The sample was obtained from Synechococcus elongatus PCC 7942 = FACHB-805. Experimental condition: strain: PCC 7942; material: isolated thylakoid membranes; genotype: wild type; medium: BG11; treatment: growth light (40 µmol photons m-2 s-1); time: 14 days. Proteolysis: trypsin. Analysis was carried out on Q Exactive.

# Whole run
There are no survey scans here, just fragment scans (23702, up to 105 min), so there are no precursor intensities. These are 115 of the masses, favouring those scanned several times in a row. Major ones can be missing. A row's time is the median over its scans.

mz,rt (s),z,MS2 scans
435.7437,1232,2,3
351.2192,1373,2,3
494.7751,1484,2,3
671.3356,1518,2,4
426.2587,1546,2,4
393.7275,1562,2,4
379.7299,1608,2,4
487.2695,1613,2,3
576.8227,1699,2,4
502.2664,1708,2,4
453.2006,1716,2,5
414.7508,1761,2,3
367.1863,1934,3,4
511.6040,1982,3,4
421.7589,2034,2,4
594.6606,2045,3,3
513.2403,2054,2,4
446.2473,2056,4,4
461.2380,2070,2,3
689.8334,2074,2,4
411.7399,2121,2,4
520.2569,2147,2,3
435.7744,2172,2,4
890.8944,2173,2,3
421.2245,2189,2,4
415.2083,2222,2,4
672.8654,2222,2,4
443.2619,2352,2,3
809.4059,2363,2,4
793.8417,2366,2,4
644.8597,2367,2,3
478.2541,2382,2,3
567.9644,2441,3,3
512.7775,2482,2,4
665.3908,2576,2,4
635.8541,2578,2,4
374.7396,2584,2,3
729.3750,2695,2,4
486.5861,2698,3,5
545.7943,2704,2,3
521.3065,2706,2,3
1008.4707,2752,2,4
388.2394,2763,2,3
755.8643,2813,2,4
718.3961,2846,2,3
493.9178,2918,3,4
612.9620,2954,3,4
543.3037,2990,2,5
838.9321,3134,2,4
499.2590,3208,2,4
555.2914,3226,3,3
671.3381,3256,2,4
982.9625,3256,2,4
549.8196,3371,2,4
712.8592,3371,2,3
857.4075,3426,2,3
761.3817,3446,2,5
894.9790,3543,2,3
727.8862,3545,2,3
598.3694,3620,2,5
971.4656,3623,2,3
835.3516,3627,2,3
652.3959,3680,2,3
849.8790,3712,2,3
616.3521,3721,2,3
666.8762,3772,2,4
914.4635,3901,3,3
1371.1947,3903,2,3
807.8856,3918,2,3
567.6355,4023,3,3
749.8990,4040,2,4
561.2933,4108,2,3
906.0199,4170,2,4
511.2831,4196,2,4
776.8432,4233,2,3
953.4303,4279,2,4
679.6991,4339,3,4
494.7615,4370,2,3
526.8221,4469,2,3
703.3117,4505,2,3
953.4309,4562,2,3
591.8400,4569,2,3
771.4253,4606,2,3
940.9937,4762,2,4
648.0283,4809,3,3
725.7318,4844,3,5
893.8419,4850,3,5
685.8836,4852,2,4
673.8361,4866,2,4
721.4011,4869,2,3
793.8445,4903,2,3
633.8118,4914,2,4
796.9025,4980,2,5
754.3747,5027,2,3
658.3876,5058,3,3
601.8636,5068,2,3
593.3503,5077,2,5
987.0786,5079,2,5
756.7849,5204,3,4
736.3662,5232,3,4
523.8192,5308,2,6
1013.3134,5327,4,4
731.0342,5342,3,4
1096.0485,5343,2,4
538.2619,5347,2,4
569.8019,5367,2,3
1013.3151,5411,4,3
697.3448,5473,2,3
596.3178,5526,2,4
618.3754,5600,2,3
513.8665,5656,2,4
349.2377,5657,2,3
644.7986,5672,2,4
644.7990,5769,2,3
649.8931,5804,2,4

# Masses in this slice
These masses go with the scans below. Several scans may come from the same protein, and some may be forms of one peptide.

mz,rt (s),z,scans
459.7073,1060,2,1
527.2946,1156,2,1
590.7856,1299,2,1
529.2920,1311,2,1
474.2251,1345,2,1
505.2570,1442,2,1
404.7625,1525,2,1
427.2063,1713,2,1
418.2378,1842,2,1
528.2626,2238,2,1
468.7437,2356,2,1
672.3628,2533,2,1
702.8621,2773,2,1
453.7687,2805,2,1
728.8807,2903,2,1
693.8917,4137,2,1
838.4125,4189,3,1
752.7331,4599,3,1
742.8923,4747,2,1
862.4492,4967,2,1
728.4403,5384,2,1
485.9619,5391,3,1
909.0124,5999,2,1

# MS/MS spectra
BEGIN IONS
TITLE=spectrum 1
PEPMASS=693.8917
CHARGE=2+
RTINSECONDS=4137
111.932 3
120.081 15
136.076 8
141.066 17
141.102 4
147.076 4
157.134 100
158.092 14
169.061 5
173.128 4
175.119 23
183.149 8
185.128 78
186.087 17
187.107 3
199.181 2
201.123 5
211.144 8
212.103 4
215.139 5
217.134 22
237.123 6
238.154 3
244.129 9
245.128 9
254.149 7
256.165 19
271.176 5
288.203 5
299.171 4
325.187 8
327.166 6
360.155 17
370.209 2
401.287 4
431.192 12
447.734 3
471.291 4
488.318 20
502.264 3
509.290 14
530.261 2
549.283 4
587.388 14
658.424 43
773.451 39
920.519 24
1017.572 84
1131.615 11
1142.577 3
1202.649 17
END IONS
Peak identities:
175.119 → y1
288.203 → y2
401.287 → y3
488.318 → y4
587.388 → y5
658.424 → y6
773.451 → y7
920.519 → y8
1017.572 → y9
509.290 → y9²⁺
1131.615 → y10
1202.649 → y11
185.128 → b2
256.165 → b3
370.209 → b4
158.092 → y1-NH3
271.176 → y2-NH3
471.291 → y4-NH3
238.154 → b3-H2O
157.134 → a2
173.128 → internal-SL-CO
186.087 → internal-AN
187.107 → internal-VS
201.123 → internal-SL
212.103 → internal-NP
217.134 → internal-PF-CO
245.128 → internal-PF
299.171 → internal-IAN
360.155 → internal-PFD
431.192 → internal-PFDA
530.261 → internal-PFDAV
120.081 → imm F
Matches:
* AIANPFDAVSLLR 0.99
Protein: ATP-dependent DNA helicase (Synpcc7942_2168, Q31L71)

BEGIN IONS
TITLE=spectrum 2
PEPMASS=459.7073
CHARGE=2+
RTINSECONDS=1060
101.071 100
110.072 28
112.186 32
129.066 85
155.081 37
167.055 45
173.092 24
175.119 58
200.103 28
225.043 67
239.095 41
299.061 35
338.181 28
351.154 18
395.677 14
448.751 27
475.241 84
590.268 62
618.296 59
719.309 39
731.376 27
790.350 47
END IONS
Peak identities:
175.119 → y1
338.181 → y2
475.241 → y3
590.268 → y4
719.309 → y5
790.350 → y6
395.677 → y6²⁺
129.066 → b2
200.103 → b3
351.154 → y5-H2O²⁺
101.071 → a2
110.072 → imm H
Matches:
* GAAEDHYR 0.99
Protein: TPR repeat (Synpcc7942_1274, Q31NR5)

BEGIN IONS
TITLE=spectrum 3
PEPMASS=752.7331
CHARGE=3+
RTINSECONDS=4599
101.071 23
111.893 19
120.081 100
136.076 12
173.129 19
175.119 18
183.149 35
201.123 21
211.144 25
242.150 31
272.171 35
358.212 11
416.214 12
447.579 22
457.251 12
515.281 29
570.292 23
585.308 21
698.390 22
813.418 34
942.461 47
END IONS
Peak identities:
175.119 → y1
272.171 → y2
457.251 → y4
585.308 → y5
698.390 → y6
813.418 → y7
942.461 → y8
416.214 → b4
515.281 → b5
173.129 → internal-SL-CO
183.149 → internal-IP-CO
201.123 → internal-SL
211.144 → internal-IP
242.150 → internal-LQ
358.212 → internal-PLF
101.071 → imm Q
120.081 → imm F
Matches:
* SSLQVIPLFETVEDLQNAPR 0.90
Protein: Phosphoenolpyruvate carboxylase (ppc, P06516)

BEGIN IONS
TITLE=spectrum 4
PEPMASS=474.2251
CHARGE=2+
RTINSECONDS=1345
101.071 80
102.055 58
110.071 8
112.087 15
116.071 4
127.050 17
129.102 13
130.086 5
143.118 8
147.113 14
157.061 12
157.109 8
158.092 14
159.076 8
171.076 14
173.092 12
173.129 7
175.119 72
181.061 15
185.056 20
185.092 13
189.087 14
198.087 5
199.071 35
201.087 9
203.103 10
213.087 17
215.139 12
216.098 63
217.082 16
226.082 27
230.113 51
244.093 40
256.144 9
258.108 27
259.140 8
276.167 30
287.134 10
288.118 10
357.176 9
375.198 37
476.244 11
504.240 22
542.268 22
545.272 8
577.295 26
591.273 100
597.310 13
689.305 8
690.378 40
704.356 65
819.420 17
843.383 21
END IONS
Peak identities:
175.119 → y1
375.198 → y3
504.240 → y4
591.273 → y5
704.356 → y6
244.093 → b2
357.176 → b3
157.109 → y1-H2O
158.092 → y1-NH3
287.134 → y2-NH3
226.082 → b2-H2O
216.098 → a2
288.118 → internal-SEA
102.055 → imm E
112.087 → imm R-NH3
Matches:
* NELSEAER 0.99
Protein: Phosphoenolpyruvate carboxylase (ppc, P06516)

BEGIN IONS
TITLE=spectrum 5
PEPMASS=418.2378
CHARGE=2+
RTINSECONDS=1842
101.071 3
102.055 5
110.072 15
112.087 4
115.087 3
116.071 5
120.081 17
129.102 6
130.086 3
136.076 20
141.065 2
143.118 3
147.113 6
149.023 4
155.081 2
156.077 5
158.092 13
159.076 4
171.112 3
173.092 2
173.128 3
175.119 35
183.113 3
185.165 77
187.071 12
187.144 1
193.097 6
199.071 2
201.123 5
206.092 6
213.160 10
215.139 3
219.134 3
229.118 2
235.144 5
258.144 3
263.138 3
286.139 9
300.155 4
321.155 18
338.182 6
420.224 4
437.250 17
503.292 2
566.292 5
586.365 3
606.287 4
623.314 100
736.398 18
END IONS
Peak identities:
175.119 → y1
338.182 → y2
437.250 → y3
566.292 → y4
623.314 → y5
736.398 → y6
213.160 → b2
158.092 → y1-NH3
321.155 → y2-NH3
420.224 → y3-NH3
606.287 → y5-NH3
185.165 → a2
143.118 → internal-IG-CO
159.076 → internal-GE-CO
171.112 → internal-IG
187.071 → internal-GE
201.123 → internal-EV-CO
229.118 → internal-EV
235.144 → internal-VY-CO
263.138 → internal-VY
286.139 → internal-GEV
300.155 → internal-IGE
102.055 → imm E
112.087 → imm R-NH3
136.076 → imm Y
Matches:
* VIGEVYR 0.99
Protein: ATP-dependent DNA helicase (Synpcc7942_2168, Q31L71)

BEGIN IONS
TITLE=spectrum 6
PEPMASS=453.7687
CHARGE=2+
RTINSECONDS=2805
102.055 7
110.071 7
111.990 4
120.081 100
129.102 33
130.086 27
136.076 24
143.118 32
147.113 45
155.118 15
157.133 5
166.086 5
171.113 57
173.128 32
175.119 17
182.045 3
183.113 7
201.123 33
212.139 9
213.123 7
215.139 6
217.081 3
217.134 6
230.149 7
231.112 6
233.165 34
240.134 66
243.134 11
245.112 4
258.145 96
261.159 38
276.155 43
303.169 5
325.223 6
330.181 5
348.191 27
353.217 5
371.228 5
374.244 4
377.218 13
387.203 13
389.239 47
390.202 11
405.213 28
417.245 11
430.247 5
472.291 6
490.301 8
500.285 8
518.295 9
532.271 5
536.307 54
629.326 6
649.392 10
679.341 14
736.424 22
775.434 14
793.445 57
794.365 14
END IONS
Peak identities:
147.113 → y1
276.155 → y2
389.239 → y3
536.307 → y4
649.392 → y5
736.424 → y6
793.445 → y7
171.113 → b2
258.145 → b3
371.228 → b4
518.295 → b5
129.102 → y1-H2O
130.086 → y1-NH3
775.434 → y7-H2O
240.134 → b3-H2O
353.217 → b4-H2O
500.285 → b5-H2O
143.118 → a2
230.149 → a3
490.301 → a5
173.128 → internal-SI-CO
183.113 → internal-SI-H2O
201.123 → internal-SI
215.139 → internal-LE-CO
233.165 → internal-IF-CO
243.134 → internal-LE
261.159 → internal-IF
330.181 → internal-SIF-H2O
348.191 → internal-SIF
374.244 → internal-IFL
390.202 → internal-FLE
405.213 → internal-GSIF
102.055 → imm E
120.081 → imm F
Matches:
* LGSIFLEK 0.99
Protein: TPR repeat (Synpcc7942_1274, Q31NR5)
Looks chimeric with: IDFDLER, 2+, precursor 454.23. Ions: y1 175.119, y3 417.245, y4 532.271, y5 679.341, y6 794.365

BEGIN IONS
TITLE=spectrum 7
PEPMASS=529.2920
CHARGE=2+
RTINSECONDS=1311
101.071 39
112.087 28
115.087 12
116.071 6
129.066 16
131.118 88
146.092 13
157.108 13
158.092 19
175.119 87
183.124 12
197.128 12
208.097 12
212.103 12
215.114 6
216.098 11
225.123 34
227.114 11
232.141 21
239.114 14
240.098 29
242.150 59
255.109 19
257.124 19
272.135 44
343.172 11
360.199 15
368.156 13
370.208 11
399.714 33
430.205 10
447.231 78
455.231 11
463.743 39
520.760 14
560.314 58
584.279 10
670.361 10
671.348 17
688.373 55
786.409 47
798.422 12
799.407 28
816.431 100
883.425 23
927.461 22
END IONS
Peak identities:
175.119 → y1
232.141 → y2
360.199 → y3
447.231 → y4
560.314 → y5
688.373 → y6
816.431 → y7
242.150 → b2
370.208 → b3
157.108 → y1-H2O
158.092 → y1-NH3
215.114 → y2-NH3
343.172 → y3-NH3
430.205 → y4-NH3
670.361 → y6-H2O
671.348 → y6-NH3
798.422 → y7-H2O
799.407 → y7-NH3
399.714 → y7-H2O²⁺
927.461 → y8-NH3
463.743 → y8-H2O²⁺
225.123 → b2-NH3
216.098 → internal-SQ
257.124 → internal-QQ
101.071 → imm Q
112.087 → imm R-NH3
Matches:
* LQQQLSQGR 0.99
Protein: TPR repeat (Synpcc7942_1274, Q31NR5)

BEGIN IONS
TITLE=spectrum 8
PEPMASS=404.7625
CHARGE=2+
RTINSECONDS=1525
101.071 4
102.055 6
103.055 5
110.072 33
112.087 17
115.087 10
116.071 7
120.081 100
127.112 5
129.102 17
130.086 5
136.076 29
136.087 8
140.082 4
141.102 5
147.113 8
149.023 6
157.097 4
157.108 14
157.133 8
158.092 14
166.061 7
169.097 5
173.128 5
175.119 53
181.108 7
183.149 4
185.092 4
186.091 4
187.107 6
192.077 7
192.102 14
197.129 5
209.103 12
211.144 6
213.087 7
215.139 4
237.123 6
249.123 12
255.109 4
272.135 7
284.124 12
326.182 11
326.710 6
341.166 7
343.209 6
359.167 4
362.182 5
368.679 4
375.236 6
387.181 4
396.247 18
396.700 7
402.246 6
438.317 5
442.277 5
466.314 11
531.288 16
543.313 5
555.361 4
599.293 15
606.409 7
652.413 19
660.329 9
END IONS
Peak identities:
175.119 → y1
343.209 → y3
442.277 → y4
555.361 → y5
652.413 → y6
326.710 → y6²⁺
466.314 → b4
157.108 → y1-H2O
158.092 → y1-NH3
326.182 → y3-NH3
438.317 → a4
396.247 → precursor-NH3²⁺
112.087 → imm R-NH3
Matches:
* RPLVPAR 0.99
Protein: Phosphoenolpyruvate carboxylase (ppc, P06516)

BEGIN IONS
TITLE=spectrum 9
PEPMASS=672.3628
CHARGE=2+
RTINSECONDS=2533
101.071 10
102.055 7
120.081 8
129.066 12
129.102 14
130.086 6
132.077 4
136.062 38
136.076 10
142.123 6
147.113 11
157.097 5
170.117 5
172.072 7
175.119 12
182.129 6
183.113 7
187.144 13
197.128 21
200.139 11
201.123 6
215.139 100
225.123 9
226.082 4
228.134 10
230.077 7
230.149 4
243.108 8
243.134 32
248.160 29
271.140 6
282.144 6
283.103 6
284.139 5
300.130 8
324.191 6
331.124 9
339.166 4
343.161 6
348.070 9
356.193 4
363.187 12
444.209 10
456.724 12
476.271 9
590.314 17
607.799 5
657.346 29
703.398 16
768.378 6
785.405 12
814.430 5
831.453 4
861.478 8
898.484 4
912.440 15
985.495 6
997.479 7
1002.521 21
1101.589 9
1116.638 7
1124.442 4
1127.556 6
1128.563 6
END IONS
Peak identities:
147.113 → y1
248.160 → y2
363.187 → y3
476.271 → y4
590.314 → y5
703.398 → y6
831.453 → y7
1002.521 → y9
1101.589 → y10
243.134 → b2
129.102 → y1-H2O
130.086 → y1-NH3
230.149 → y2-H2O
814.430 → y7-NH3
985.495 → y9-NH3
225.123 → b2-H2O
324.191 → b3-H2O
102.055 → a1
215.139 → a2
157.097 → internal-VG
172.072 → internal-GN
200.139 → internal-LN-CO
228.134 → internal-LN
243.108 → internal-NQ
271.140 → internal-VGN
300.130 → internal-GNQ
343.161 → internal-NLD
356.193 → internal-NQL
101.071 → imm Q
Matches:
* EIVGNQLNLDTK 0.99
Protein: ATP-dependent DNA helicase (Synpcc7942_2168, Q31L71)
Looks chimeric with: LTNDIQPWQAR, 2+, precursor 671.35. Ions: y1 175.119, b4 444.209, y5 657.346, y6 785.405, y7 898.484, y9 1127.556

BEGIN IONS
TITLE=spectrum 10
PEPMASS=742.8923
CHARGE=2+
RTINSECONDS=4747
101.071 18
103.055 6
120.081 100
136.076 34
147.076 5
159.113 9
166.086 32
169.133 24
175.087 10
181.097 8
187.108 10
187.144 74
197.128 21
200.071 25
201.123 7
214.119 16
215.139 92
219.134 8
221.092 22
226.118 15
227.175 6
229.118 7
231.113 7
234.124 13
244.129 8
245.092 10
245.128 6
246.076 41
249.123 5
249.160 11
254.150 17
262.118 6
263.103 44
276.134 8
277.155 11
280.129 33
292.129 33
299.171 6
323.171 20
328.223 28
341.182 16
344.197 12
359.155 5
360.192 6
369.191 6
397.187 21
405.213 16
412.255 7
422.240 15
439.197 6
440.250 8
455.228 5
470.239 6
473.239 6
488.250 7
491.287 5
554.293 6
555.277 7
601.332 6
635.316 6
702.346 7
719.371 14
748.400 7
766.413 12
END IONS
Peak identities: none
Matches: unknown

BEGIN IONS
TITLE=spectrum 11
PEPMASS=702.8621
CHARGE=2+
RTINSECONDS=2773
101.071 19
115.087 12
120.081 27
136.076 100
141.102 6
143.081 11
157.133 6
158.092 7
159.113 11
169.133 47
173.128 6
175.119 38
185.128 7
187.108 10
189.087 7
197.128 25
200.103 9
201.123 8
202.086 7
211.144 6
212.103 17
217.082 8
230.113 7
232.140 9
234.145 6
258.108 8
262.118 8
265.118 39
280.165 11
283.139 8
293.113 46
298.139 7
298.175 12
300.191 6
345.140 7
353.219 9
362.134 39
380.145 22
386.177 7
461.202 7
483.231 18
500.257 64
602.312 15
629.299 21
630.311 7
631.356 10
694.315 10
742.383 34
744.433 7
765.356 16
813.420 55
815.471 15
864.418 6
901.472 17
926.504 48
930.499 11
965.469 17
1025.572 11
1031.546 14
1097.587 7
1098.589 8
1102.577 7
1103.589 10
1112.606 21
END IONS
Peak identities:
175.119 → y1
500.257 → y4
629.299 → y5
742.383 → y6
813.420 → y7
926.504 → y8
1025.572 → y9
1112.606 → y10
293.113 → b2
380.145 → b3
158.092 → y1-NH3
386.177 → y3-NH3
483.231 → y4-NH3
362.134 → b3-H2O
461.202 → b4-H2O
265.118 → a2
157.133 → internal-LA-CO
159.113 → internal-SV-CO
185.128 → internal-LA
187.108 → internal-SV
189.087 → internal-ES-CO
212.103 → internal-PN
217.082 → internal-ES
300.191 → internal-SVL
136.076 → imm Y
Matches:
* YESVLALEPNNR 0.99
Protein: TPR repeat (Synpcc7942_1274, Q31NR5)

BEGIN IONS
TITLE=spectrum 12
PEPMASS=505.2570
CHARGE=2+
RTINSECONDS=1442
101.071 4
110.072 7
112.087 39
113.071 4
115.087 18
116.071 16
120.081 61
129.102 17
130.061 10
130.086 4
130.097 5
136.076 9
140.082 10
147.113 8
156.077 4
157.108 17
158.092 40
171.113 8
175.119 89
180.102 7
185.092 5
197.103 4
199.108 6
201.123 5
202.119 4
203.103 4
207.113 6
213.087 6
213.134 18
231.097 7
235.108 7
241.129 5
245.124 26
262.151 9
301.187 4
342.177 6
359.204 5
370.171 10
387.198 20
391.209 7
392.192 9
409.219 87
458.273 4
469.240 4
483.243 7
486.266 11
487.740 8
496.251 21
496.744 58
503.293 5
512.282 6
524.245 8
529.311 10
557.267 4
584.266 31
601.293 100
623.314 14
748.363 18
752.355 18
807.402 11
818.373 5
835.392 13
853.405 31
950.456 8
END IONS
Peak identities:
175.119 → y1
262.151 → y2
409.219 → y3
524.245 → y4
623.314 → y5
752.355 → y6
853.405 → y7
387.198 → b3
486.266 → b4
601.293 → b5
748.363 → b6
835.392 → b7
157.108 → y1-H2O
158.092 → y1-NH3
245.124 → y2-NH3
391.209 → y3-H2O
392.192 → y3-NH3
241.129 → b2-NH3
370.171 → b3-NH3
469.240 → b4-NH3
584.266 → b5-NH3
818.373 → b7-NH3
359.204 → a3
458.273 → a4
807.402 → a7
496.251 → precursor-H2O²⁺
496.744 → precursor-NH3²⁺
203.103 → internal-TE-CO
207.113 → internal-FS-CO
213.087 → internal-TE-H2O
231.097 → internal-TE
235.108 → internal-FS
112.087 → imm R-NH3
120.081 → imm F
Matches:
* RTEVDFSR 0.99
Protein: TPR repeat (Synpcc7942_1274, Q31NR5)

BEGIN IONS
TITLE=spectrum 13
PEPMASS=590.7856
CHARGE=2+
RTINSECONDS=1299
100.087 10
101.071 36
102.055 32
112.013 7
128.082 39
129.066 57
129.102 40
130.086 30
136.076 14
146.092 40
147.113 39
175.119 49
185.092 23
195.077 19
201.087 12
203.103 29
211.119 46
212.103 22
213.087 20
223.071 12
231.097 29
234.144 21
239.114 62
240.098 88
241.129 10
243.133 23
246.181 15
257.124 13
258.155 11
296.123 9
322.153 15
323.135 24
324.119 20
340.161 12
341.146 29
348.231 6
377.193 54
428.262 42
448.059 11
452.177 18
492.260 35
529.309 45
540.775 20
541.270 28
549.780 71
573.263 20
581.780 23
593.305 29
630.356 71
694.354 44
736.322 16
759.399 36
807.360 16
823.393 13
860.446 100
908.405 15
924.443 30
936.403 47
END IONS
Peak identities:
175.119 → y1
322.153 → y2
492.260 → y4
593.305 → y5
694.354 → y6
823.393 → y7
924.443 → y8
257.124 → b2
258.155 → y2-CH4SO
428.262 → y4-CH4SO
529.309 → y5-CH4SO
630.356 → y6-CH4SO
759.399 → y7-CH4SO
860.446 → y8-CH4SO
239.114 → b2-H2O
240.098 → b2-NH3
340.161 → b3-H2O
341.146 → b3-NH3
101.071 → a1
581.780 → precursor-H2O²⁺
102.055 → imm E
Matches:
* QQTETTGLM(+15.99)R 0.99
Protein: Phosphoenolpyruvate carboxylase (ppc, P06516)

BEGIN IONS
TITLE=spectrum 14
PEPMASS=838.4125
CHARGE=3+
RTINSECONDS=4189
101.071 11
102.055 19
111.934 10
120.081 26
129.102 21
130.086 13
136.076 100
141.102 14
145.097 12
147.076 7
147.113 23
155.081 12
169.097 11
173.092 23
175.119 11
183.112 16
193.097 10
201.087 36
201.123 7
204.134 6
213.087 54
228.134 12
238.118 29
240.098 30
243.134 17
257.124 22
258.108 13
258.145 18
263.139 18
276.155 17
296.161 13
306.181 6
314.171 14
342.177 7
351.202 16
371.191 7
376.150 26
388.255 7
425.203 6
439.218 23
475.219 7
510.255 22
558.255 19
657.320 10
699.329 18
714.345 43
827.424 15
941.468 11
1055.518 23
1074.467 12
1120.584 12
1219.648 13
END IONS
Peak identities:
147.113 → y1
276.155 → y2
439.218 → y3
510.255 → y4
657.320 → y5
714.345 → y6
827.424 → y7
941.468 → y8
1055.518 → y9
201.087 → b2
314.171 → b3
699.329 → b6
1074.467 → b9
129.102 → y1-H2O
130.086 → y1-NH3
258.145 → y2-H2O
296.161 → b3-H2O
425.203 → b4-H2O
102.055 → a1
173.092 → a2
183.112 → internal-VT-H2O
201.123 → internal-VT
213.087 → internal-PD
228.134 → internal-LN
240.098 → internal-EQ-H2O
243.134 → internal-LE
257.124 → internal-QQ
258.108 → internal-EQ
263.139 → internal-YV
342.177 → internal-LNN
371.191 → internal-LEQ
376.150 → internal-PDY
475.219 → internal-PDYV
101.071 → imm Q
120.081 → imm F
136.076 → imm Y
Matches:
* EALEQQPDYVTALNNLGFAYEK 0.99
Protein: TPR repeat (Synpcc7942_1274, Q31NR5)

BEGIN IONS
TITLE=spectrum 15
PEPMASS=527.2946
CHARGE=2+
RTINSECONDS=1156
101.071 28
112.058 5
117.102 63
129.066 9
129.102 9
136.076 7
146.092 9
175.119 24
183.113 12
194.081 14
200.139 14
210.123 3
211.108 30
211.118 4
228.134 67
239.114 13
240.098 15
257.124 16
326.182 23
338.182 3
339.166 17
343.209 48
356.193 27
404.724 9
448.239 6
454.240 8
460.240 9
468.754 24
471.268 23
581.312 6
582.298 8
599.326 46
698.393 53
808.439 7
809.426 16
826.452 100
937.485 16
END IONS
Peak identities:
175.119 → y1
343.209 → y3
471.268 → y4
599.326 → y5
698.393 → y6
826.452 → y7
228.134 → b2
356.193 → b3
808.439 → b7
326.182 → y3-NH3
454.240 → y4-NH3
582.298 → y5-NH3
809.426 → y7-NH3
937.485 → y8-NH3
210.123 → b2-H2O
211.108 → b2-NH3
338.182 → b3-H2O
339.166 → b3-NH3
200.139 → a2
257.124 → internal-QQ
101.071 → imm Q
Matches:
* VQQVQQPAR 0.99
Protein: ATP-dependent DNA helicase (Synpcc7942_2168, Q31L71)

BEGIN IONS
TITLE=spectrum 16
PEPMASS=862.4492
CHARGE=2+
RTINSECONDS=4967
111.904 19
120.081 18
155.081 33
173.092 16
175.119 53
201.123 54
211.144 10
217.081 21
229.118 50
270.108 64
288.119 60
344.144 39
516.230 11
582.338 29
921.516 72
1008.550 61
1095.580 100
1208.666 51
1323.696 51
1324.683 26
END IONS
Peak identities:
175.119 → y1
582.338 → y4
921.516 → y7
1008.550 → y8
1095.580 → y9
1208.666 → y10
1323.696 → y11
173.092 → b2
288.119 → b3
516.230 → b5
155.081 → b2-H2O
270.108 → b3-H2O
201.123 → internal-LS
211.144 → internal-PL
217.081 → internal-TD
229.118 → internal-DL
344.144 → internal-DLD
120.081 → imm F
Matches:
* ATDLDLSSPLEFFLR 0.99
Protein: Phosphoenolpyruvate carboxylase (ppc, P06516)

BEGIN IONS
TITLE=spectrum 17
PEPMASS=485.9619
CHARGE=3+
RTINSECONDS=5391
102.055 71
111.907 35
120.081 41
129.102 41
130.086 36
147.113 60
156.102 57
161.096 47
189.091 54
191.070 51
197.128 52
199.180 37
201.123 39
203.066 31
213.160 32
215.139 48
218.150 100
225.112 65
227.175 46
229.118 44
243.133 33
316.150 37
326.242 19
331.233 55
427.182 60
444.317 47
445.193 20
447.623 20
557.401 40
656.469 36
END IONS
Peak identities:
147.113 → y1
218.150 → y2
331.233 → y3
444.317 → y4
557.401 → y5
656.469 → y6
243.133 → b2
445.193 → b4
129.102 → y1-H2O
130.086 → y1-NH3
201.123 → y2-NH3
427.182 → b4-H2O
102.055 → a1
215.139 → a2
199.180 → internal-LL-CO
203.066 → internal-SD
213.160 → internal-VL
227.175 → internal-LL
229.118 → internal-DL
316.150 → internal-LSD
326.242 → internal-VLL
Matches:
* ELSDLLEVLLLAK 0.99
Protein: Phosphoenolpyruvate carboxylase (ppc, P06516)

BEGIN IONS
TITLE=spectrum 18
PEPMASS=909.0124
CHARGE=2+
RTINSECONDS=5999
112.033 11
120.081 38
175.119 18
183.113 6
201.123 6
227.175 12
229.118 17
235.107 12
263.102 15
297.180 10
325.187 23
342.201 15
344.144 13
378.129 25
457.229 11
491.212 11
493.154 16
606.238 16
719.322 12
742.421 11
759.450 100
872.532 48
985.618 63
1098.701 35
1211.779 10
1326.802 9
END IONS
Peak identities:
175.119 → y1
759.450 → y6
872.532 → y7
985.618 → y8
1098.701 → y9
1211.779 → y10
1326.802 → y11
229.118 → b2
491.212 → b4
606.238 → b5
719.322 → b6
742.421 → y6-NH3
201.123 → a2
227.175 → internal-LL
235.107 → internal-DF-CO
263.102 → internal-DF
325.187 → internal-PVQ
342.201 → internal-DLL
344.144 → internal-DDL
378.129 → internal-DFD
457.229 → internal-DDLL
493.154 → internal-DFDD
120.081 → imm F
Matches:
* LDFDDLLLIPVQLFR 0.98
Protein: ATP-dependent DNA helicase (Synpcc7942_2168, Q31L71)

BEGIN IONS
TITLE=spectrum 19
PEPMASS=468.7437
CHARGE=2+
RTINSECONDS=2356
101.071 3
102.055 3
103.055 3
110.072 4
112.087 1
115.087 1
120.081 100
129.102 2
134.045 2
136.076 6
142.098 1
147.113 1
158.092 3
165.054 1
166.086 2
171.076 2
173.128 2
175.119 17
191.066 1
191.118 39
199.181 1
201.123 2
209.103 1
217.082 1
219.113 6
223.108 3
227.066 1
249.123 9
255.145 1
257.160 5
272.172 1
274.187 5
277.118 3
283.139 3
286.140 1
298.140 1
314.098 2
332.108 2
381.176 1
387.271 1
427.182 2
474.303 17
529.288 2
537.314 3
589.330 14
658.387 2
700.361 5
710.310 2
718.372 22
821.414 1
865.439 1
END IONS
Peak identities:
175.119 → y1
274.187 → y2
387.271 → y3
474.303 → y4
589.330 → y5
718.372 → y6
865.439 → y7
219.113 → b2
158.092 → y1-NH3
257.160 → y2-NH3
700.361 → y6-H2O
191.118 → a2
173.128 → internal-SL-CO
201.123 → internal-SL
249.123 → internal-FE-CO
277.118 → internal-FE
314.098 → internal-EDS-H2O
332.108 → internal-EDS
102.055 → imm E
112.087 → imm R-NH3
120.081 → imm F
Matches:
* AFEDSLVR 0.99
Protein: ATP-dependent DNA helicase (Synpcc7942_2168, Q31L71)

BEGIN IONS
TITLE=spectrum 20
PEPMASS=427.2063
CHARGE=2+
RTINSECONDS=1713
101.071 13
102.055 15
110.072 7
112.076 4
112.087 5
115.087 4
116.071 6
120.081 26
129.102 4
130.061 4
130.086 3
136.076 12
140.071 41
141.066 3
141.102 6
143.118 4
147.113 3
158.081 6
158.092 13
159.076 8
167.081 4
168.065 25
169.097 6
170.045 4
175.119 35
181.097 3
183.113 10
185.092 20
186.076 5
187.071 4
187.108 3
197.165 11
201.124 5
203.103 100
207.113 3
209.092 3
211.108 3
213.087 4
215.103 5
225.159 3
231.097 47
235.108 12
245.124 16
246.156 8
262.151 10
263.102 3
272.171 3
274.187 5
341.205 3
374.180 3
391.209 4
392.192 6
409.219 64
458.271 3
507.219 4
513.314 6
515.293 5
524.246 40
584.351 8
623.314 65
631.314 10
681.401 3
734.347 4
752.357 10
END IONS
Compared with scan 12, the neutral mass is about 156.10 Da lighter. Recurring here: scan 12's y1, y2, y3, y4, y5 and y6. Moved by the same mass: that scan's b3 to 231.097 (b2 here).
Peak identities:
175.119 → y1
262.151 → y2
409.219 → y3
524.246 → y4
623.314 → y5
752.357 → y6
231.097 → b2
158.092 → y1-NH3
245.124 → y2-NH3
391.209 → y3-H2O
392.192 → y3-NH3
507.219 → y4-NH3
734.347 → y6-H2O
213.087 → b2-H2O
203.103 → a2
187.108 → internal-VD-CO
207.113 → internal-FS-CO
215.103 → internal-VD
235.108 → internal-FS
263.102 → internal-DF
102.055 → imm E
112.087 → imm R-NH3
120.081 → imm F
Matches:
* TEVDFSR 0.99
Protein: TPR repeat (Synpcc7942_1274, Q31NR5)

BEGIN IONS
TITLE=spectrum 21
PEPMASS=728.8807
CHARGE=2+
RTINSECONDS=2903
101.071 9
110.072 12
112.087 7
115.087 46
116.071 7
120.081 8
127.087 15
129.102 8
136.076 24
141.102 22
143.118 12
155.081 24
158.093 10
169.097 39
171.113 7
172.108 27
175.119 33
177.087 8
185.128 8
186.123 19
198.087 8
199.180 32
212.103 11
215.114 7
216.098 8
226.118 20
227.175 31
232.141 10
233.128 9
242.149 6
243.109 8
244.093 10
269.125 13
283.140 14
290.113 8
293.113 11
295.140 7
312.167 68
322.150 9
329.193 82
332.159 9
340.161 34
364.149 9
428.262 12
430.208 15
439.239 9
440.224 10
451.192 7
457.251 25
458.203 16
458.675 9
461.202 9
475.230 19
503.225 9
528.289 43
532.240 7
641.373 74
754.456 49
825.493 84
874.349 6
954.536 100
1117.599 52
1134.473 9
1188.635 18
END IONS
Peak identities:
175.119 → y1
232.141 → y2
329.193 → y3
457.251 → y4
528.289 → y5
641.373 → y6
754.456 → y7
825.493 → y8
954.536 → y9
1117.599 → y10
1188.635 → y11
269.125 → b4
340.161 → b5
503.225 → b6
158.093 → y1-NH3
215.114 → y2-NH3
312.167 → y3-NH3
439.239 → y4-H2O
440.224 → y4-NH3
322.150 → b5-H2O
475.230 → a6
127.087 → internal-GP-CO
141.102 → internal-PA-CO
155.081 → internal-GP
169.097 → internal-PA
185.128 → internal-AI
199.180 → internal-IL-CO
212.103 → internal-GGP
226.118 → internal-QP
227.175 → internal-IL
283.140 → internal-QPG
293.113 → internal-YE
332.159 → internal-PAY
364.149 → internal-AYE
461.202 → internal-PAYE
532.240 → internal-PAYEA
101.071 → imm Q
112.087 → imm R-NH3
136.076 → imm Y
Matches:
* GGGPAYEAILAQPGR 0.99
Protein: Phosphoenolpyruvate carboxylase (ppc, P06516)

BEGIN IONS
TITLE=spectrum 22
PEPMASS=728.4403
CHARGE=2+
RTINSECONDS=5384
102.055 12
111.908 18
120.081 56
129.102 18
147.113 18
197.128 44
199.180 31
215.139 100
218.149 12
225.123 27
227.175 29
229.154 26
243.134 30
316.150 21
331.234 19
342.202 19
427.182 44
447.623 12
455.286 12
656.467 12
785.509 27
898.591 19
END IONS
The same neutral mass as scan 17, at another charge and at about the same time. The peaks in common include scan 17's b2, y1, y2, y3 and y6.
Peak identities:
147.113 → y1
218.149 → y2
331.234 → y3
656.467 → y6
785.509 → y7
898.591 → y8
243.134 → b2
129.102 → y1-H2O
225.123 → b2-H2O
427.182 → b4-H2O
102.055 → a1
215.139 → a2
199.180 → internal-LL-CO
227.175 → internal-LL
316.150 → internal-LSD
342.202 → internal-DLL
455.286 → internal-LLEV
Matches:
* ELSDLLEVLLLAK 0.99
Protein: Phosphoenolpyruvate carboxylase (ppc, P06516)

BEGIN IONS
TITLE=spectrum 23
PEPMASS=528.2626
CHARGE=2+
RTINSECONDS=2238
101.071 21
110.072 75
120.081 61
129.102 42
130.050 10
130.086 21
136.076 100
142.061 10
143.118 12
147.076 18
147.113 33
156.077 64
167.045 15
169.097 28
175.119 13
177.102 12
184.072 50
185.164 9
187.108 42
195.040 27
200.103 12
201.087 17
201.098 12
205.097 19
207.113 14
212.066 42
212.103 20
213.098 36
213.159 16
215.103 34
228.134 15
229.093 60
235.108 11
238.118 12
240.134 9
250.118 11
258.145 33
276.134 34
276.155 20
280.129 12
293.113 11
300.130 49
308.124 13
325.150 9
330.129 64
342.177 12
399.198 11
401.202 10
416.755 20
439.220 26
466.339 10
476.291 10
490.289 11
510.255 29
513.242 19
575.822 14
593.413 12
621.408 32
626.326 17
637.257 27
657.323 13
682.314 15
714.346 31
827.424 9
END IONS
Relative to scan 14, this peptide measures about 1457.71 Da lighter. Recurring here: scan 14's y1, y2, y3, y4, y5, y6 and y7.
Peak identities:
147.113 → y1
276.155 → y2
439.220 → y3
510.255 → y4
657.323 → y5
714.346 → y6
827.424 → y7
229.093 → b2
342.177 → b3
399.198 → b4
129.102 → y1-H2O
130.086 → y1-NH3
258.145 → y2-H2O
212.066 → b2-NH3
325.150 → b3-NH3
201.098 → a2
276.134 → internal-GFA
120.081 → imm F
136.076 → imm Y
Matches:
* NNLGFAYEK 0.99
Protein: TPR repeat (Synpcc7942_1274, Q31NR5)

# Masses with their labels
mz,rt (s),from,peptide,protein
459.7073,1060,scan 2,GAAEDHYR,TPR repeat (Q31NR5)
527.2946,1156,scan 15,VQQVQQPAR,ATP-dependent DNA helicase (Q31L71)
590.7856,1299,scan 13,QQTETTGLM(+15.99)R,ppc
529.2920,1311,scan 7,LQQQLSQGR,TPR repeat (Q31NR5)
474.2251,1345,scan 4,NELSEAER,ppc
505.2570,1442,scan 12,RTEVDFSR,TPR repeat (Q31NR5)
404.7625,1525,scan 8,RPLVPAR,ppc
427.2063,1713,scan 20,TEVDFSR,TPR repeat (Q31NR5)
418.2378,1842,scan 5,VIGEVYR,ATP-dependent DNA helicase (Q31L71)
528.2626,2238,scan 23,NNLGFAYEK,TPR repeat (Q31NR5)
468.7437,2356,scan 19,AFEDSLVR,ATP-dependent DNA helicase (Q31L71)
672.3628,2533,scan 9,EIVGNQLNLDTK,ATP-dependent DNA helicase (Q31L71)
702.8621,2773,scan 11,YESVLALEPNNR,TPR repeat (Q31NR5)
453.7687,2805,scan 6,LGSIFLEK,TPR repeat (Q31NR5)
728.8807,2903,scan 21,GGGPAYEAILAQPGR,ppc
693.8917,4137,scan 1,AIANPFDAVSLLR,ATP-dependent DNA helicase (Q31L71)
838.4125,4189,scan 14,EALEQQPDYVTALNNLGFAYEK,TPR repeat (Q31NR5)
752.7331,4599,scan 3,SSLQVIPLFETVEDLQNAPR,ppc
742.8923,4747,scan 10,unassigned,-
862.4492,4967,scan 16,ATDLDLSSPLEFFLR,ppc
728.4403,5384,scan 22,ELSDLLEVLLLAK,ppc
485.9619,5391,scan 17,ELSDLLEVLLLAK,ppc
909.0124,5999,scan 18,LDFDDLLLIPVQLFR,ATP-dependent DNA helicase (Q31L71)

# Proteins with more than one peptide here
- Scans 1, 5, 9, 15, 18 and 19: 6 peptides of ATP-dependent DNA helicase (Synpcc7942_2168, Q31L71). These scans cover residues 159-170, 205-211, 223-237, 418-425, 453-465 and 732-740 of its 794 residues.
- Scans 2, 6, 7, 11, 12, 14, 20 and 23: 8 peptides of TPR repeat (Synpcc7942_1274, Q31NR5). These scans cover residues 32-64, 115-136 and 147-158 of its 175 residues.
- Scans 3, 4, 8, 13, 16, 17, 21 and 22: 7 peptides of Phosphoenolpyruvate carboxylase (ppc, P06516). These scans cover residues 66-80, 558-565, 577-583, 622-634, 646-665, 741-755 and 1017-1026 of its 1053 residues.